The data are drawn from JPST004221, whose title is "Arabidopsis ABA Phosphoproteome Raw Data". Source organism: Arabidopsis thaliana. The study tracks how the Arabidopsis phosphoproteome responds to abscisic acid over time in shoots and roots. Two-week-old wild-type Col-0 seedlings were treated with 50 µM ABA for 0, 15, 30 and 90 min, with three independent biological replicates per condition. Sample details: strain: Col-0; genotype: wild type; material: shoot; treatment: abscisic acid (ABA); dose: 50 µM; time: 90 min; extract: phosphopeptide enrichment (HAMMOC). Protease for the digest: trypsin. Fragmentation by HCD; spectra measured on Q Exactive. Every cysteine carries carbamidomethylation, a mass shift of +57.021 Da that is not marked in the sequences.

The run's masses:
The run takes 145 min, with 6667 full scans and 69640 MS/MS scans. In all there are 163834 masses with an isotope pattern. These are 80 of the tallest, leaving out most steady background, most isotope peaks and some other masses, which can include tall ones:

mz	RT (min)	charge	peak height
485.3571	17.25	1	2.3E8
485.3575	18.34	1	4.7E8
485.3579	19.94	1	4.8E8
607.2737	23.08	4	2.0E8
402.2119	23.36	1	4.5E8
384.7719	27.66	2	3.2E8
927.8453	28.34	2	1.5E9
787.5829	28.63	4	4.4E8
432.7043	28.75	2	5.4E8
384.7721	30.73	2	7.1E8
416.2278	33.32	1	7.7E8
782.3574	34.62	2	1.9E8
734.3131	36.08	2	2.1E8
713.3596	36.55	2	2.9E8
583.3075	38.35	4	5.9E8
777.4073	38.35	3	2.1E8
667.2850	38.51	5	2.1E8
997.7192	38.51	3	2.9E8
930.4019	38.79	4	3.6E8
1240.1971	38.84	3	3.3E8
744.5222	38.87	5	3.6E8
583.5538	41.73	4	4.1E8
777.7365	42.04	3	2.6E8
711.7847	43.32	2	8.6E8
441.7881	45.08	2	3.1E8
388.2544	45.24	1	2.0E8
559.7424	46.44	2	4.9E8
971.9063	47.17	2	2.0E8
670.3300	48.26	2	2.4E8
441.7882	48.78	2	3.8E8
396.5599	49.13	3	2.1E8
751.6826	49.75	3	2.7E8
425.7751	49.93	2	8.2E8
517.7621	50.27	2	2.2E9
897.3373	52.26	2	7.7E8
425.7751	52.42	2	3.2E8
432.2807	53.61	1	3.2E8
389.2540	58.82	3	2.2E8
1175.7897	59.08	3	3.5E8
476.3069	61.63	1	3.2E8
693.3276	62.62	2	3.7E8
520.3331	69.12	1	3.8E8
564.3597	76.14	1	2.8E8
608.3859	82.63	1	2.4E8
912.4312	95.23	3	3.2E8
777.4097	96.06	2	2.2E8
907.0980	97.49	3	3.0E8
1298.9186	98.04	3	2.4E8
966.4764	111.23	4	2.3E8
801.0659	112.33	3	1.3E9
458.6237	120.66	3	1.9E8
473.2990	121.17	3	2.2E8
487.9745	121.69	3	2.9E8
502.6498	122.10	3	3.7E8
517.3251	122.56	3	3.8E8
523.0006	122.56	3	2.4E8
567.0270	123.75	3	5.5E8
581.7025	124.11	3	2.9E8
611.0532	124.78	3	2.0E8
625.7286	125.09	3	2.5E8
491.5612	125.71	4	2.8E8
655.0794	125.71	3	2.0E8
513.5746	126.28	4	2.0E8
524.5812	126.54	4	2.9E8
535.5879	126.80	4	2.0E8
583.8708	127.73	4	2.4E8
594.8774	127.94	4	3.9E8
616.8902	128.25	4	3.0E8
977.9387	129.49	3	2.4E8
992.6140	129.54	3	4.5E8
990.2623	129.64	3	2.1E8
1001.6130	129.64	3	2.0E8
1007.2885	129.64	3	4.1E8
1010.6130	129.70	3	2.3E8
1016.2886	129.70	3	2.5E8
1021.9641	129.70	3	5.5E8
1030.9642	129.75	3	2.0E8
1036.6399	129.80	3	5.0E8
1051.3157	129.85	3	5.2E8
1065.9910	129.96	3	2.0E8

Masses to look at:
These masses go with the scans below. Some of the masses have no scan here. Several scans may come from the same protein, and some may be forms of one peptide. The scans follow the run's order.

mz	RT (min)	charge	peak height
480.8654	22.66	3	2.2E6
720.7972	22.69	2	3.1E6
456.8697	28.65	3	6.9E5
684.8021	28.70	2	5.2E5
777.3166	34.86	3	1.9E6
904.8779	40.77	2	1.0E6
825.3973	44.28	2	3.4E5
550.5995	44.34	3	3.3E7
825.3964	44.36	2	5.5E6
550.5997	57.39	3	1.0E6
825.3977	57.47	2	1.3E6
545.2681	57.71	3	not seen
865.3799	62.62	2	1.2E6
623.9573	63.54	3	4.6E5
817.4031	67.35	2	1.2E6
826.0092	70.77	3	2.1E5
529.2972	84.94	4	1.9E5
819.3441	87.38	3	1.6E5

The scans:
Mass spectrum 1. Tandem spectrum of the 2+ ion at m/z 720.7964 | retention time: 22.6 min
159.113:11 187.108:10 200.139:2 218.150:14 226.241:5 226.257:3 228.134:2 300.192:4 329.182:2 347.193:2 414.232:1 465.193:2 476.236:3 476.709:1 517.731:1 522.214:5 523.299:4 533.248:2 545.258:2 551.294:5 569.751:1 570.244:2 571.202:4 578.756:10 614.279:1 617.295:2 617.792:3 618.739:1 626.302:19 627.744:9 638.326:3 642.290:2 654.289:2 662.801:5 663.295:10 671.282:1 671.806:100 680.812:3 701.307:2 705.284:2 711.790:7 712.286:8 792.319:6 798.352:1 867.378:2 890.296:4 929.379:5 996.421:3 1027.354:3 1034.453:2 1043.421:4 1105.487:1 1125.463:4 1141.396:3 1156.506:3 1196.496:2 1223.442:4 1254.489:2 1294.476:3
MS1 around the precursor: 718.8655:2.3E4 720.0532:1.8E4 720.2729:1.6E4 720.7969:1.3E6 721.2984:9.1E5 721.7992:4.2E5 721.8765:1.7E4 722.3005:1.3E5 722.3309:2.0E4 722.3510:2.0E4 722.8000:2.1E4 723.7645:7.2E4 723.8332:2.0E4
Fragment ions: 218.150 y2, 347.193 y3, 476.236 y4, 890.296 y7, 1027.354 y8, 1141.396 y9, 571.202 y9++, 1254.489 y10, 627.744 y10++, 187.108 b2, 300.192 b3, 414.232 b4, 551.294 b5, 638.326 b6, 798.352 b7, 1223.442 b10, 1294.476 b11, 200.139 y2-H2O, 329.182 y3-H2O, 545.258 y5-H3PO4, 705.284 y6-H3PO4, 792.319 y7-H3PO4, 929.379 y8-H3PO4, 465.193 y8-H3PO4++, 1043.421 y9-H3PO4, 522.214 y9-H3PO4++, 1156.506 y10-H3PO4, 578.756 y10-H3PO4++, 618.739 y10-H2O++, 867.378 b8-H3PO4, 996.421 b9-H3PO4, 1125.463 b10-H3PO4, 1196.496 b11-H3PO4, 159.113 a2, 523.299 a5, 671.806 p-H3PO4++, 711.790 p-H2O++, 712.286 p-NH3++, 228.134 internal LN
Peptide: SVLNHSCS[Phospho]EEAK
Assignment confidence: almost certain, 99%
Protein: hypothetical protein (At5g30490, A0A384LJL0)

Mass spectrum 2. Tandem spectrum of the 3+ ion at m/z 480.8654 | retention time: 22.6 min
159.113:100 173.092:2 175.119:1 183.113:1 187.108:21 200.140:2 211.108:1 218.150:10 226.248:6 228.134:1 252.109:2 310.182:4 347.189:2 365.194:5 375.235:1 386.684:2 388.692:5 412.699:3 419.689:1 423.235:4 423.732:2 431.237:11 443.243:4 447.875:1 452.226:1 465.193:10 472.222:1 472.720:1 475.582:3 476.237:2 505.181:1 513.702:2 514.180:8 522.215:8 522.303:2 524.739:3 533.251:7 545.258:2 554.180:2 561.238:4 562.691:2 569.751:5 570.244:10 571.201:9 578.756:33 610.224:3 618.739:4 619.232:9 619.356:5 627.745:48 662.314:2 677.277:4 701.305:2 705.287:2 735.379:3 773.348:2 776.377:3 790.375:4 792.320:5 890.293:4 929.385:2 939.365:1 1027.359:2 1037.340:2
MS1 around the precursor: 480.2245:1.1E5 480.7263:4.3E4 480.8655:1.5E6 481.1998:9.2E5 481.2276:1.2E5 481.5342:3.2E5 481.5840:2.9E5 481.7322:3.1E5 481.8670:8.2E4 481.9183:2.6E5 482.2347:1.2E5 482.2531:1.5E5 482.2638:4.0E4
Same neutral mass as scan 1, at another charge and at about the same time. Shared peaks include that scan's b2, y2, y3, y4, y7, y8, y9++ and y10++.
Fragment ions: 218.150 y2, 347.189 y3, 476.237 y4, 890.293 y7, 1027.359 y8, 514.180 y8++, 571.201 y9++, 627.745 y10++, 677.277 y11++, 187.108 b2, 200.140 y2-H2O, 545.258 y5-H3PO4, 705.287 y6-H3PO4, 792.320 y7-H3PO4, 929.385 y8-H3PO4, 465.193 y8-H3PO4++, 505.181 y8-H2O++, 522.215 y9-H3PO4++, 562.691 y9-NH3++, 578.756 y10-H3PO4++, 618.739 y10-H2O++, 619.232 y10-NH3++, 159.113 a2, 228.134 internal LN, 252.109 internal NH, 365.194 internal LNH, 452.226 internal LNHS
Peptide: SVLNHSCS[Phospho]EEAK
Assignment confidence: more likely than not, 70%
Other contenders: SVLNHS[Phospho]CSEEAK, less likely, 30%
Same sequence; the site is what is uncertain.
Protein: hypothetical protein (At5g30490, A0A384LJL0)

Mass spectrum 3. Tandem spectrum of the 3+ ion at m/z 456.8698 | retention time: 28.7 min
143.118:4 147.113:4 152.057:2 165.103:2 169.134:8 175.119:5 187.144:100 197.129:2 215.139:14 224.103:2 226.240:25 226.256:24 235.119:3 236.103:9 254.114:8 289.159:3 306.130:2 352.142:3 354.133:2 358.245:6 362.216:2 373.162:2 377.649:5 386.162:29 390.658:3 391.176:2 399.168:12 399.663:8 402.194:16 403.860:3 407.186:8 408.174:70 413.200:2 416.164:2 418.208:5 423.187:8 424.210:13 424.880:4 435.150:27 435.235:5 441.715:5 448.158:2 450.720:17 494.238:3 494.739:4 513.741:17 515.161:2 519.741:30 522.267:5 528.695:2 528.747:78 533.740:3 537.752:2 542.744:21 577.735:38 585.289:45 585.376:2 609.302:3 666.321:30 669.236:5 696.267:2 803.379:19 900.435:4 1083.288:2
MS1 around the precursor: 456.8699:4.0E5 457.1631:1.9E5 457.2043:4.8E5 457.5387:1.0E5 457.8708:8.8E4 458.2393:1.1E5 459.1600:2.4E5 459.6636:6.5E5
Fragment ions: 175.119 y1, 435.235 y3, 522.267 y4, 609.302 y5, 666.321 y6, 803.379 y7, 402.194 y7++, 900.435 y8, 450.720 y8++, 494.238 y9++, 577.735 y10++, 423.187 y11+++, 215.139 b2, 352.142 b6++, 418.208 y3-NH3, 441.715 y8-H2O++, 528.747 y10-H3PO4++, 585.289 y11-H3PO4++, 197.129 b2-H2O, 187.144 a2, 424.210 p-H3PO4+++, 235.119 internal PH, 494.739 y9++ isotope
Peptide: TLS[Phospho]SPHGSSPYR
Assignment confidence: more likely than not, 80%
Other contenders: TLSS[Phospho]PHGSSPYR, less likely, 15%
Same sequence; the site is what is uncertain.
Protein: Serine/threonine-protein kinase PBL34 (PBL34, Q9LFP7)

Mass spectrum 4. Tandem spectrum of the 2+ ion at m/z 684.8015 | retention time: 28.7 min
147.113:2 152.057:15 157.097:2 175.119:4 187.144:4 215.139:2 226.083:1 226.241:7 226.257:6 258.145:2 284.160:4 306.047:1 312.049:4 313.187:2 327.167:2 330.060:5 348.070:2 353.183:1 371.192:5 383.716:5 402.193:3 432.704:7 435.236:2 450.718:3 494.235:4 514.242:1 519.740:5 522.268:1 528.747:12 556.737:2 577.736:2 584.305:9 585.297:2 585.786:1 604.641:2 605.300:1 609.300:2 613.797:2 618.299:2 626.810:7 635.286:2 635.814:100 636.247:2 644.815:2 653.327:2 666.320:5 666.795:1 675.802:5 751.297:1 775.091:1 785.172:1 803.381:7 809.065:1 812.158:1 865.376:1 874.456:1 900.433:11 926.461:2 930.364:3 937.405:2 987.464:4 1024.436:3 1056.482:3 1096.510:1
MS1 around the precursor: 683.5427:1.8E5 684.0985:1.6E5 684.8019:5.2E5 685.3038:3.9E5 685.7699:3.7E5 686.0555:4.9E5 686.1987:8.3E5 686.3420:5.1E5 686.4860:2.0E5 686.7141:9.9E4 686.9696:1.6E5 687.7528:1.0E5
Fragment ions: 175.119 y1, 435.236 y3, 522.268 y4, 609.300 y5, 666.320 y6, 803.381 y7, 402.193 y7++, 900.433 y8, 450.718 y8++, 987.464 y9, 494.235 y9++, 577.736 y10++, 215.139 b2, 1056.482 y10-H3PO4, 528.747 y10-H3PO4++, 284.160 b3-H3PO4, 371.192 b4-H3PO4, 605.300 b6-H3PO4, 1096.510 b11-H3PO4, 187.144 a2, 635.814 p-H3PO4++, 675.802 p-H2O++
Peptide: TLS[Phospho]SPHGSSPYR
Assignment confidence: almost certain, 99%
Protein: Serine/threonine-protein kinase PBL34 (PBL34, Q9LFP7)

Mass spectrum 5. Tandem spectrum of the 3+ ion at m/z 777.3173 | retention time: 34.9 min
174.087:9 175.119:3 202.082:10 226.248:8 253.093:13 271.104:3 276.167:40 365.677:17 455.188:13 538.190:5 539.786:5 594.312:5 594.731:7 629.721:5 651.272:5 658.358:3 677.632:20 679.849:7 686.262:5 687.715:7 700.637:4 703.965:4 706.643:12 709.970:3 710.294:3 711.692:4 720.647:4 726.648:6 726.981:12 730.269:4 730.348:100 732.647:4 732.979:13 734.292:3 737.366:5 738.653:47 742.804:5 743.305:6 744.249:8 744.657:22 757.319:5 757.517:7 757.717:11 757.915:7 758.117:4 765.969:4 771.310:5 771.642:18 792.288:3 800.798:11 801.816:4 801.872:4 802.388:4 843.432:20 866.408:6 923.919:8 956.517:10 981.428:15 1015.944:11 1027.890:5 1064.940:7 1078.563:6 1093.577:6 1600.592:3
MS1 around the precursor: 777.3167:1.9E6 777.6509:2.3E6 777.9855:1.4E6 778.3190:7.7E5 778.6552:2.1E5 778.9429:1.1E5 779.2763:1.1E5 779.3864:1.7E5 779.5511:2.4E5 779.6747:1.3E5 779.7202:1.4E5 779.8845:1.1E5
Fragment ions: 175.119 y1, 276.167 y2, 730.348 y6, 365.677 y6++, 843.432 y7, 956.517 y8, 1093.577 y9, 679.849 y11++, 737.366 y12++, 866.408 y14++, 923.919 y15++, 981.428 y16++, 1064.940 y17++, 710.294 y17+++, 202.082 b2, 687.715 b11++, 1600.592 b13, 800.798 b13++, 1027.890 b17++, 1015.944 y17-H3PO4++, 271.104 b3-H3PO4, 792.288 b13-NH3++, 174.087 a2, 744.657 p-H3PO4+++, 771.310 p-H2O+++, 771.642 p-NH3+++, 253.093 internal DH, 455.188 internal PQND
Peptide: NSS[Phospho]DDEEDHQHLIPQNDTR
Assignment confidence: almost certain, 99%
Protein: O-fucosyltransferase 36 (OFUT36, Q9FK30)

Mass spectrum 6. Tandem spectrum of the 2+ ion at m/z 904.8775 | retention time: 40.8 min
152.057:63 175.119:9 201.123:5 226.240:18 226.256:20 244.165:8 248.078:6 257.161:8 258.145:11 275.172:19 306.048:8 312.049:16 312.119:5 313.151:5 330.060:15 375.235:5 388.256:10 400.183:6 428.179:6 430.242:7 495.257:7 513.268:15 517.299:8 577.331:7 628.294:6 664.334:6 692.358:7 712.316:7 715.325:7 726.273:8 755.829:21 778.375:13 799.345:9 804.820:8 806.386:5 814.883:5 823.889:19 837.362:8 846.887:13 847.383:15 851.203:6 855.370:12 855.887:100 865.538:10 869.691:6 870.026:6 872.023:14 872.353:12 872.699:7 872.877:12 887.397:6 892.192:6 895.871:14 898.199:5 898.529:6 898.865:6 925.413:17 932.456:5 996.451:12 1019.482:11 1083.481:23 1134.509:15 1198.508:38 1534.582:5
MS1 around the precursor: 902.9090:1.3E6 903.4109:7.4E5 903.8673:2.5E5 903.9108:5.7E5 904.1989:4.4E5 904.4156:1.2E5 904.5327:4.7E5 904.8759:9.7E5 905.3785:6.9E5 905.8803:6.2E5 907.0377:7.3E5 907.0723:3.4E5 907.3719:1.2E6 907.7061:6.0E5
Fragment ions: 275.172 y2, 388.256 y3, 517.299 y4, 664.334 y5, 778.375 y6, 925.413 y7, 996.451 y8, 1083.481 y9, 1198.508 y10, 804.820 y14++, 201.123 b2, 726.273 b7, 1534.582 b14, 257.161 y2-H2O, 258.145 y2-NH3, 932.456 y8-CH4SO, 1019.482 y9-CH4SO, 1134.509 y10-CH4SO, 712.316 y13-H3PO4++, 755.829 y14-H3PO4++, 799.345 y15-H3PO4++, 513.268 b6-H3PO4, 628.294 b7-H3PO4, 715.325 b8-H3PO4, 855.887 p-H3PO4++, 872.877 p-CH4SO++, 895.871 p-H2O++
Peptide: LSSGS[Phospho]VDSAM[Oxidation]NM[Oxidation]EIQK
Assignment confidence: highly likely, 85%
Other contenders: LSS[Phospho]GSVDSAM[Oxidation]NM[Oxidation]EIQK, less likely, 15%
Same sequence; the site is what is uncertain.
Protein: Dual specificity protein phosphatase PHS1 (PHS1, Q75QN6)

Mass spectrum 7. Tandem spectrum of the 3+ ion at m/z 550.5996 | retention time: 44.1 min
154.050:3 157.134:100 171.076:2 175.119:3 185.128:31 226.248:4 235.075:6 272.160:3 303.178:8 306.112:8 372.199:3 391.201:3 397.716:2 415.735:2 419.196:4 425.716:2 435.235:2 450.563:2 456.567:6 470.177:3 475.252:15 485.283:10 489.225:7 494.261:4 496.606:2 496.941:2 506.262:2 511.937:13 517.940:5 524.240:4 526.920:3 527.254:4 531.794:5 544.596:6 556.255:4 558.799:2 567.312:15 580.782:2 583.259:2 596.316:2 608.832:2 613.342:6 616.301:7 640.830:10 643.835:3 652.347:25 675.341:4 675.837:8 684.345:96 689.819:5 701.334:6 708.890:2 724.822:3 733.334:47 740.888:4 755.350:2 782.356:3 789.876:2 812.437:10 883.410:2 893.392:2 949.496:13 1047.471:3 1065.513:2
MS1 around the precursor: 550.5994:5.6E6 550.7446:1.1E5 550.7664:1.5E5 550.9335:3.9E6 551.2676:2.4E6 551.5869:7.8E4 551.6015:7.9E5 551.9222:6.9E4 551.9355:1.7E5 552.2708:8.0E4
Fragment ions: 175.119 y1, 303.178 y2, 470.177 y3, 583.259 y4, 782.356 y6, 1047.471 y8, 524.240 y8++, 580.782 y9++, 616.301 y10++, 689.819 y11++, 733.334 y12++, 489.225 y12+++, 789.876 y13++, 526.920 y13+++, 185.128 b2, 272.160 b3, 419.196 b4, 372.199 y3-H3PO4, 485.283 y4-H3PO4, 613.342 y5-H3PO4, 812.437 y7-H3PO4, 893.392 y7-NH3, 949.496 y8-H3PO4, 475.252 y8-H3PO4++, 531.794 y9-H3PO4++, 567.312 y10-H3PO4++, 640.830 y11-H3PO4++, 684.345 y12-H3PO4++, 701.334 y12-CH4SO++, 724.822 y12-NH3++, 740.888 y13-H3PO4++, 425.716 b8-H2O++, 157.134 a2, 391.201 a4, 517.940 p-H3PO4+++, 544.596 p-H2O+++, 235.075 internal SM[Oxidation], 306.112 internal SM[Oxidation]A, 527.254 y13+++ isotope
Peptide: ALSM[Oxidation]AIHQAQLS[Phospho]QR
Assignment confidence: almost certain, 99%
Protein: Methylesterase (AXX17_At1g34790, A0A178WAB1)

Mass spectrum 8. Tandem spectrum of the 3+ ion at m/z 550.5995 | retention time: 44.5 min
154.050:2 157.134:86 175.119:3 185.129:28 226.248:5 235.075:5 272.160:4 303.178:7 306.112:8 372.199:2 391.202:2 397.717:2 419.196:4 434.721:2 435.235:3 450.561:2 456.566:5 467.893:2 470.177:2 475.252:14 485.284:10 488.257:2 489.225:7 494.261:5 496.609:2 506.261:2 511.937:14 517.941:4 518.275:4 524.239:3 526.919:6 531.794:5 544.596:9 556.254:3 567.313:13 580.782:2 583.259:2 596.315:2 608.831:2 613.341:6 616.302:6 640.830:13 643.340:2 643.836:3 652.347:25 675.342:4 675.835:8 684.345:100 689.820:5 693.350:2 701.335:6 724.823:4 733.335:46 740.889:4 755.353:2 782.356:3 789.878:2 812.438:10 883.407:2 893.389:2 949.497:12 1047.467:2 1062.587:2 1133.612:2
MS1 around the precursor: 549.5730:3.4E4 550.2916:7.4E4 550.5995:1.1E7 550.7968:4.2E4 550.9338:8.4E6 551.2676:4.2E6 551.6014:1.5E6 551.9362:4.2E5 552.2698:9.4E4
Same precursor as scan 7 and at about the same time. The peaks in common include that scan's y8++, y9++, y10++, y11++, y12++, y12+++, y13++ and y13+++.
Fragment ions: 175.119 y1, 303.178 y2, 470.177 y3, 583.259 y4, 782.356 y6, 1047.467 y8, 524.239 y8++, 580.782 y9++, 616.302 y10++, 689.820 y11++, 733.335 y12++, 489.225 y12+++, 789.878 y13++, 526.919 y13+++, 185.129 b2, 272.160 b3, 419.196 b4, 434.721 b8++, 372.199 y3-H3PO4, 485.284 y4-H3PO4, 613.341 y5-H3PO4, 812.438 y7-H3PO4, 893.389 y7-NH3, 949.497 y8-H3PO4, 475.252 y8-H3PO4++, 1062.587 y9-H3PO4, 531.794 y9-H3PO4++, 1133.612 y10-H3PO4, 567.313 y10-H3PO4++, 640.830 y11-H3PO4++, 684.345 y12-H3PO4++, 701.335 y12-CH4SO++, 724.823 y12-NH3++, 740.889 y13-H3PO4++, 157.134 a2, 391.202 a4, 517.941 p-H3PO4+++, 544.596 p-H2O+++, 235.075 internal SM[Oxidation], 306.112 internal SM[Oxidation]A, 518.275 p-H3PO4+++ isotope
Peptide: ALSM[Oxidation]AIHQAQLS[Phospho]QR
Assignment confidence: almost certain, 99%
Protein: Methylesterase (AXX17_At1g34790, A0A178WAB1)

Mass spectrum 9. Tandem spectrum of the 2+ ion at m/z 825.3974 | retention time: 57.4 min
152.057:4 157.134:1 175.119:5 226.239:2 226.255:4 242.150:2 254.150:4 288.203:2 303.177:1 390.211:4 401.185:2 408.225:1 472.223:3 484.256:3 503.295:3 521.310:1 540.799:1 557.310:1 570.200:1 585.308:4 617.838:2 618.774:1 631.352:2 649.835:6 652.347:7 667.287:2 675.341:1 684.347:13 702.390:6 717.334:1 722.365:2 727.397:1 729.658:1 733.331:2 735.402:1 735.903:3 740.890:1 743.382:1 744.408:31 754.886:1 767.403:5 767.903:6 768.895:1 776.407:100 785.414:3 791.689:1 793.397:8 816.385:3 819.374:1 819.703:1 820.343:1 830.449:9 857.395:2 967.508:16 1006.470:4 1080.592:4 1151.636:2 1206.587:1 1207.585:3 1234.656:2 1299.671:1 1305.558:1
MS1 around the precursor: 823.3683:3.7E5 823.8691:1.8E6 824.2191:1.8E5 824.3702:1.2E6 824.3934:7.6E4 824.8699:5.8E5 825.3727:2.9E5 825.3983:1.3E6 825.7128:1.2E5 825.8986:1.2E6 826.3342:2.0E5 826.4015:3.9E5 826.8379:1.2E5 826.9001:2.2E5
Same neutral mass as scan 7, in a different charge state, but 13 min later. A modification may sit on another residue here, which would move the fragments between the two sites. The peaks in common include scan 7's y1, y2 and y12++.
Fragment ions: 175.119 y1, 303.177 y2, 390.211 y3, 503.295 y4, 631.352 y5, 702.390 y6, 830.449 y7, 967.508 y8, 484.256 y8++, 1080.592 y9, 540.799 y9++, 1151.636 y10, 649.835 y11++, 733.331 y12++, 570.200 b5, 820.343 b7, 617.838 y11-CH4SO++, 684.347 y12-H3PO4++, 740.890 y13-H3PO4++, 254.150 b3-H3PO4, 401.185 b4-H3PO4, 472.223 b5-H3PO4, 585.308 b6-H3PO4, 722.365 b7-H3PO4, 157.134 a2, 776.407 p-H3PO4++, 793.397 p-CH4SO++, 816.385 p-H2O++, 242.150 internal QL
Peptide: ALS[Phospho]M[Oxidation]AIHQAQLSQR
Assignment confidence: almost certain, 99%
Protein: Methylesterase (AXX17_At1g34790, A0A178WAB1)

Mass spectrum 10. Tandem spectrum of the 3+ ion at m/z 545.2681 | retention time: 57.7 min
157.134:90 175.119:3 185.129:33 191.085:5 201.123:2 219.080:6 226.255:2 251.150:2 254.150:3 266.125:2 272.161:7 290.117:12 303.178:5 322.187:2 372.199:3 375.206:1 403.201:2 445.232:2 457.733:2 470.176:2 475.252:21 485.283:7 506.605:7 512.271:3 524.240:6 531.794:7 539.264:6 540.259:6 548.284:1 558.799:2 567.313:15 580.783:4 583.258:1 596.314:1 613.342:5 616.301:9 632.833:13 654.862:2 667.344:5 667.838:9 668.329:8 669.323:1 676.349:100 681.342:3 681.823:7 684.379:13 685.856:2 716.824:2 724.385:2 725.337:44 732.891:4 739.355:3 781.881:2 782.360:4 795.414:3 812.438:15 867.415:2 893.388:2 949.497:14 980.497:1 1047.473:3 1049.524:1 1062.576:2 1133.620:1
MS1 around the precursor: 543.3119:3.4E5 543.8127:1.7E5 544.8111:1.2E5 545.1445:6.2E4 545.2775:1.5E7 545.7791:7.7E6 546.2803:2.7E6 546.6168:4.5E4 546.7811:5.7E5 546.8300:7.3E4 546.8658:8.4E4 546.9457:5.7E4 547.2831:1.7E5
Against scan 8, this peptide measures about 15.99 Da lighter. The peaks in common include that scan's y2, y3, y4, y6, y8, y8++, y9++ and y10++. Moved by the same mass, divided by the ion's charge: scan 8's b4 to 403.201, y11++ to 681.823, y12++ to 725.337, y13++ to 781.881.
Fragment ions: 175.119 y1, 303.178 y2, 470.176 y3, 583.258 y4, 782.360 y6, 1047.473 y8, 524.240 y8++, 580.783 y9++, 616.301 y10++, 681.823 y11++, 725.337 y12++, 781.881 y13++, 185.129 b2, 272.161 b3, 403.201 b4, 724.385 b7, 372.199 y3-H3PO4, 485.283 y4-H3PO4, 613.342 y5-H3PO4, 684.379 y6-H3PO4, 812.438 y7-H3PO4, 893.388 y7-NH3, 949.497 y8-H3PO4, 475.252 y8-H3PO4++, 1062.576 y9-H3PO4, 531.794 y9-H3PO4++, 1133.620 y10-H3PO4, 567.313 y10-H3PO4++, 632.833 y11-H3PO4++, 676.349 y12-H3PO4++, 716.824 y12-NH3++, 732.891 y13-H3PO4++, 254.150 b3-H2O, 157.134 a2, 375.206 a4, 539.264 p-H2O+++, 191.085 internal SM-CO, 201.123 internal LS, 219.080 internal SM, 251.150 internal IH, 266.125 internal HQ, 290.117 internal SMA, 322.187 internal AIH
Peptide: ALSMAIHQAQLS[Phospho]QR
Assignment confidence: almost certain, 99%
Protein: Methylesterase (AXX17_At1g34790, A0A178WAB1)

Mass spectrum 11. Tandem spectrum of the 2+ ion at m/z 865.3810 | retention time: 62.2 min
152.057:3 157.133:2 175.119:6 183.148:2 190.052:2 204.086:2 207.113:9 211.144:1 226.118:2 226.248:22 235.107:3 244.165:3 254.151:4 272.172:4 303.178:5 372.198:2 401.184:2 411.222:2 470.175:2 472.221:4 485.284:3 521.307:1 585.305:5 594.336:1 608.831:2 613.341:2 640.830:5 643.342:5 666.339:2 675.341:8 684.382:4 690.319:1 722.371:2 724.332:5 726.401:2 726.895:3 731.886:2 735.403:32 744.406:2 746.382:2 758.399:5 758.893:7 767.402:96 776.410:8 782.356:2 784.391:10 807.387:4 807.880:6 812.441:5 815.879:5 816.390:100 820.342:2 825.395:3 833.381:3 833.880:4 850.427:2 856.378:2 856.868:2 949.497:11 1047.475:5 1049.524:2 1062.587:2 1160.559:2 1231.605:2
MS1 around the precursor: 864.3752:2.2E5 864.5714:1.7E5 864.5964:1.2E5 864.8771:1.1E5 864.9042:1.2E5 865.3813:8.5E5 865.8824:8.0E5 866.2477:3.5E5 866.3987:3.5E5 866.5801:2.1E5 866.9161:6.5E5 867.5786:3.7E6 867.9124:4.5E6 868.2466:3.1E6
Compared with scan 9, the neutral mass is about 79.97 Da heavier. Shared peaks include scan 9's b7, y1 and y2. Shifted by that mass: scan 9's y3 to 470.175, y6 to 782.356, y8 to 1047.475, y9 to 1160.559, y10 to 1231.605.
Fragment ions: 175.119 y1, 303.178 y2, 470.175 y3, 782.356 y6, 1047.475 y8, 1160.559 y9, 1231.605 y10, 820.342 b7, 372.198 y3-H3PO4, 485.284 y4-H3PO4, 613.341 y5-H3PO4, 684.382 y6-H3PO4, 812.441 y7-H3PO4, 949.497 y8-H3PO4, 1062.587 y9-H3PO4, 640.830 y11-H3PO4++, 724.332 y12-H3PO4++, 254.151 b3-H3PO4, 401.184 b4-H3PO4, 472.221 b5-H3PO4, 585.305 b6-H3PO4, 722.371 b7-H3PO4, 850.427 b8-H3PO4, 1049.524 b10-H3PO4, 157.133 a2, 816.390 p-H3PO4++, 833.381 p-CH4SO++, 856.378 p-H2O++, 856.868 p-NH3++, 833.880 p-CH4SO++ isotope
Peptide: ALS[Phospho]M[Oxidation]AIHQAQLS[Phospho]QR
Assignment confidence: almost certain, 99%
Protein: Methylesterase (AXX17_At1g34790, A0A178WAB1)

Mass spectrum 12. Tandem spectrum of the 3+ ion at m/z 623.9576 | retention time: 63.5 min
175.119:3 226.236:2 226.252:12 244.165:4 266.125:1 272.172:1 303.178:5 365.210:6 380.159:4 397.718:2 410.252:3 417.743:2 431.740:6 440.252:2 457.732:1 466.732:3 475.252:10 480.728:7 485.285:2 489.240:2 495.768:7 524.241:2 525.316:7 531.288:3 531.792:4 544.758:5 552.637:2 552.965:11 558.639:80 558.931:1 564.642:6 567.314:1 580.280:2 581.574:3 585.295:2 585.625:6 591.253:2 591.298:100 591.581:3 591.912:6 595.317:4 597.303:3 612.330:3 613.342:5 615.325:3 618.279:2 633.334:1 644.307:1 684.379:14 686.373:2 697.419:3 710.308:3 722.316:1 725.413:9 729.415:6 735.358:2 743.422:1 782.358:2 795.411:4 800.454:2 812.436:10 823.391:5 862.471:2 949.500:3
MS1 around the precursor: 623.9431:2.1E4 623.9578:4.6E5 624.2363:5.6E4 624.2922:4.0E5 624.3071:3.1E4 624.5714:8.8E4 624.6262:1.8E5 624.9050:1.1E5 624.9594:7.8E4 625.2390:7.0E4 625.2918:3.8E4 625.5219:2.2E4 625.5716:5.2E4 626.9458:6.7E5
Against scan 10, this peptide measures about 236.07 Da heavier. Shared peaks include scan 10's y1, y2, y6 and y8++.
Fragment ions: 175.119 y1, 303.178 y2, 782.358 y6, 524.241 y8++, 710.308 b6, 823.391 b7, 480.728 b8++, 544.758 b9++, 580.280 b10++, 644.307 b11++, 485.285 y4-H3PO4, 613.342 y5-H3PO4, 684.379 y6-H3PO4, 812.436 y7-H3PO4, 949.500 y8-H3PO4, 475.252 y8-H3PO4++, 531.792 y9-H3PO4++, 567.314 y10-H3PO4++, 410.252 b4-H3PO4, 612.330 b6-H3PO4, 725.413 b7-H3PO4, 862.471 b8-H3PO4, 431.740 b8-H3PO4++, 495.768 b9-H3PO4++, 531.288 b10-H3PO4++, 595.317 b11-H3PO4++, 735.358 b13-H3PO4++, 591.298 p-H3PO4+++, 618.279 p-NH3+++, 266.125 internal HQ
Peptide: RALS[Phospho]MAIHQAQLS[Phospho]QR
Assignment confidence: almost certain, 99%
Protein: Methylesterase (AXX17_At1g34790, A0A178WAB1)

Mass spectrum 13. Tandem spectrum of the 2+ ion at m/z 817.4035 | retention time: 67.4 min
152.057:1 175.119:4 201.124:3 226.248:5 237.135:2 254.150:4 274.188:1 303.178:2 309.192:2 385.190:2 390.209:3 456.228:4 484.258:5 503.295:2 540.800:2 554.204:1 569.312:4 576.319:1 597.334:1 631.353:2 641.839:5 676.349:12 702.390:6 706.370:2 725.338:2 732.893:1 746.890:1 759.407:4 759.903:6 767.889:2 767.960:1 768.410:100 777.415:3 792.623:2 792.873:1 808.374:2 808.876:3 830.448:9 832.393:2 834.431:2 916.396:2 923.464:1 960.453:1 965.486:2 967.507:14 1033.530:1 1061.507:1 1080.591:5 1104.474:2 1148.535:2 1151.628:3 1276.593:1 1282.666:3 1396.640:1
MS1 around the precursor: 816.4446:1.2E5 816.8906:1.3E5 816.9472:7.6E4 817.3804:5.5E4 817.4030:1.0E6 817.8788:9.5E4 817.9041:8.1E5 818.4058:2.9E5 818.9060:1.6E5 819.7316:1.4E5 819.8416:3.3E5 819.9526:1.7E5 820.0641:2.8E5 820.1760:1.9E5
Same neutral mass as scan 10, at another charge, but 10 min later. A modification may sit on another residue here, which would move the fragments between the two sites. Shared peaks include scan 10's y1, y2 and y12++.
Fragment ions: 175.119 y1, 303.178 y2, 390.209 y3, 503.295 y4, 631.353 y5, 702.390 y6, 830.448 y7, 967.507 y8, 484.258 y8++, 1080.591 y9, 540.800 y9++, 1151.628 y10, 576.319 y10++, 1282.666 y11, 641.839 y11++, 725.338 y12++, 554.204 b5, 676.349 y12-H3PO4++, 732.893 y13-H3PO4++, 254.150 b3-H3PO4, 385.190 b4-H3PO4, 456.228 b5-H3PO4, 569.312 b6-H3PO4, 706.370 b7-H3PO4, 834.431 b8-H3PO4, 1033.530 b10-H3PO4, 768.410 p-H3PO4++, 201.124 internal LS
Peptide: ALS[Phospho]MAIHQAQLSQR
Assignment confidence: highly likely, 90%
Protein: Methylesterase (AXX17_At1g34790, A0A178WAB1)

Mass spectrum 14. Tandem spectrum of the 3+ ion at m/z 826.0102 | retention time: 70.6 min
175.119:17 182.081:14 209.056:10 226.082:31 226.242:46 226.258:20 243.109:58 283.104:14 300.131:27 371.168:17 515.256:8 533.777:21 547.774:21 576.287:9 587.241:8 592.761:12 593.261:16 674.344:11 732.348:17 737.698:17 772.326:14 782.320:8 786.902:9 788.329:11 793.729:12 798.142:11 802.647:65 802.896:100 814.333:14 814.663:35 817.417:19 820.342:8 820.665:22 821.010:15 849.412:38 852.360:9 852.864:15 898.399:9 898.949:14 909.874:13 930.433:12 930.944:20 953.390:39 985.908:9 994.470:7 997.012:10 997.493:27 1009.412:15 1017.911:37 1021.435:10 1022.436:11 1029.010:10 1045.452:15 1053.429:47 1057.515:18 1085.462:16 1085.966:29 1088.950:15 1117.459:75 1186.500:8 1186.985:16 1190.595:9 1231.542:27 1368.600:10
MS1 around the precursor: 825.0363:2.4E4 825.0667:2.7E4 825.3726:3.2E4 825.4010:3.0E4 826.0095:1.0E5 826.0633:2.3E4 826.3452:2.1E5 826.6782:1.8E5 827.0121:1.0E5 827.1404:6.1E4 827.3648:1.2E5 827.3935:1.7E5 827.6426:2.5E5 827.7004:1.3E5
Fragment ions: 175.119 y1, 930.433 y7, 1045.452 y8, 1231.542 y9, 1368.600 y10, 852.360 y13++, 909.874 y14++, 953.390 y15++, 1017.911 y16++, 1053.429 y17++, 1088.950 y18++, 1117.459 y19++, 243.109 b2, 300.131 b3, 371.168 b4, 985.908 y16-CH4SO++, 1021.435 y17-CH4SO++, 1085.462 y19-CH4SO++, 226.082 b2-NH3, 283.104 b3-NH3, 852.864 y13++ isotope, 1085.966 y19-CH4SO++ isotope
Peptide: NQGAAESDSM[Oxidation]THWDTTFW[Trp->Kynurenin]SER
Assignment confidence: more likely than not, 80%
Protein: Organellar oligopeptidase A, chloroplastic/mitochondrial (OOP, Q94AM1), if the peptide is right

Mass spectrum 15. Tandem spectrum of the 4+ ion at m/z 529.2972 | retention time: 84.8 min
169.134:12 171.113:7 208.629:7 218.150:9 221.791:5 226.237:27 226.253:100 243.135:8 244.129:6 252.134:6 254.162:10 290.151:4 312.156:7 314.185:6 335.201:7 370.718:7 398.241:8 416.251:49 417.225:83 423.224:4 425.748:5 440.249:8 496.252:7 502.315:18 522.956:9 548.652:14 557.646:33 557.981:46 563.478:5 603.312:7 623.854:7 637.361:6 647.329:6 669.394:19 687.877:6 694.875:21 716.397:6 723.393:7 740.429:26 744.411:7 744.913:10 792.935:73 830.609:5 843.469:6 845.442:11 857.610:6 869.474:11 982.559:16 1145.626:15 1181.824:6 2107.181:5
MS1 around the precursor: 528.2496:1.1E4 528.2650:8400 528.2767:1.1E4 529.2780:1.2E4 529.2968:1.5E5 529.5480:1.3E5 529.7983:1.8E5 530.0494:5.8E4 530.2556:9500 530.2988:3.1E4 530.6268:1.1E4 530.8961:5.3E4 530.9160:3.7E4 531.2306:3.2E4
Fragment ions: 417.225 y9++, 687.877 y14++, 723.393 y15++, 669.394 b8, 740.429 b9
Peptide: SIAAAALAAVRNATVTAAAASSR
Assignment confidence: less likely, 35%
Protein: hypothetical protein (At5g30490, A0A384LJL0), if the peptide is right

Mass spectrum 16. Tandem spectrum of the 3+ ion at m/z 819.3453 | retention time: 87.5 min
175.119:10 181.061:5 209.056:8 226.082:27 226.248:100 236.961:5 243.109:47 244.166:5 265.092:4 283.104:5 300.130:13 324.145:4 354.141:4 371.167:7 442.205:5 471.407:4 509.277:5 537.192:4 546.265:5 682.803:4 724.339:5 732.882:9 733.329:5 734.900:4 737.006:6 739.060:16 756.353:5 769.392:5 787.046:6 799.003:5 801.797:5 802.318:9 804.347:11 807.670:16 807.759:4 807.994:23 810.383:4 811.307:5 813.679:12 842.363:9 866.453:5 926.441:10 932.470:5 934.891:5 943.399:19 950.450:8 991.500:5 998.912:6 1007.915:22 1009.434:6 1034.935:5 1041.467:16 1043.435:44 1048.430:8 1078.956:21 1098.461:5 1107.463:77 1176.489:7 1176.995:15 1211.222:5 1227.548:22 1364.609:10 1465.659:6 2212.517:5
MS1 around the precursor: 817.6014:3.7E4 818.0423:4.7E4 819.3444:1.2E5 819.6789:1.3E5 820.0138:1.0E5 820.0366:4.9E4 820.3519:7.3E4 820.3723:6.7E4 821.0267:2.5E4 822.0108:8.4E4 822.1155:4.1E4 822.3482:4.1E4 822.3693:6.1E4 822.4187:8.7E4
Fragment ions: 175.119 y1, 724.339 y5, 926.441 y7, 1041.467 y8, 1227.548 y9, 1364.609 y10, 682.803 y10++, 1465.659 y11, 733.329 y11++, 842.363 y13++, 943.399 y15++, 1007.915 y16++, 1043.435 y17++, 1078.956 y18++, 1107.463 y19++, 243.109 b2, 300.130 b3, 371.167 b4, 442.205 b5, 934.891 y15-NH3++, 998.912 y16-H2O++, 1034.935 y17-NH3++, 1098.461 y19-H2O++, 226.082 b2-NH3, 283.104 b3-NH3, 354.141 b4-NH3, 813.679 p-NH3+++, 324.145 internal HW
Peptide: NQGAAESDSMTHWDTTFWSER
Assignment confidence: almost certain, 99%
Protein: Organellar oligopeptidase A, chloroplastic/mitochondrial (OOP, Q94AM1)

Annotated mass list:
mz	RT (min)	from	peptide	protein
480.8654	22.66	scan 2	SVLNHSCS[Phospho]EEAK (site uncertain)	hypothetical protein (A0A384LJL0)
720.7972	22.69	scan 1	SVLNHSCS[Phospho]EEAK	hypothetical protein (A0A384LJL0)
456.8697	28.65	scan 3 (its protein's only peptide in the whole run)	TLS[Phospho]SPHGSSPYR (site uncertain)	PBL34 (rests on one peptide)
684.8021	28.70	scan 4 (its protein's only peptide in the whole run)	TLS[Phospho]SPHGSSPYR	PBL34 (rests on one peptide)
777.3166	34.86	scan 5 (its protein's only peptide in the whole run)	NSS[Phospho]DDEEDHQHLIPQNDTR	OFUT36 (rests on one peptide)
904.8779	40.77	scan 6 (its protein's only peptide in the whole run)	LSSGS[Phospho]VDSAM[Oxidation]NM[Oxidation]EIQK (site uncertain)	PHS1 (rests on one peptide)
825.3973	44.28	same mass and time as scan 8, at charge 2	ALSM[Oxidation]AIHQAQLS[Phospho]QR	Methylesterase (A0A178WAB1)
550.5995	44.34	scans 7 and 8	ALSM[Oxidation]AIHQAQLS[Phospho]QR	Methylesterase (A0A178WAB1)
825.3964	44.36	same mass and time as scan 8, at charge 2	ALSM[Oxidation]AIHQAQLS[Phospho]QR	Methylesterase (A0A178WAB1)
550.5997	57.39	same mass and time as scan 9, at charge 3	ALS[Phospho]M[Oxidation]AIHQAQLSQR	Methylesterase (A0A178WAB1)
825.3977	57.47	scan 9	ALS[Phospho]M[Oxidation]AIHQAQLSQR	Methylesterase (A0A178WAB1)
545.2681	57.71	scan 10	ALSMAIHQAQLS[Phospho]QR	Methylesterase (A0A178WAB1)
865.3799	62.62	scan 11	ALS[Phospho]M[Oxidation]AIHQAQLS[Phospho]QR	Methylesterase (A0A178WAB1)
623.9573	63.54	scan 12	RALS[Phospho]MAIHQAQLS[Phospho]QR	Methylesterase (A0A178WAB1)
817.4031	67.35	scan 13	ALS[Phospho]MAIHQAQLSQR	Methylesterase (A0A178WAB1)
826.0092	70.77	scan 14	NQGAAESDSM[Oxidation]THWDTTFW[Trp->Kynurenin]SER (uncertain)	OOP, if the peptide is right
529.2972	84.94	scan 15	SIAAAALAAVRNATVTAAAASSR (only a guess)	hypothetical protein (A0A384LJL0), if the peptide is right
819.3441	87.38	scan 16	NQGAAESDSMTHWDTTFWSER	OOP

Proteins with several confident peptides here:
- Scans 7, 8, 9, 10, 11, 12 and 13: 2 peptides of Methylesterase (AXX17_At1g34790, A0A178WAB1). These scans cover residues 42-56 of its 347 residues.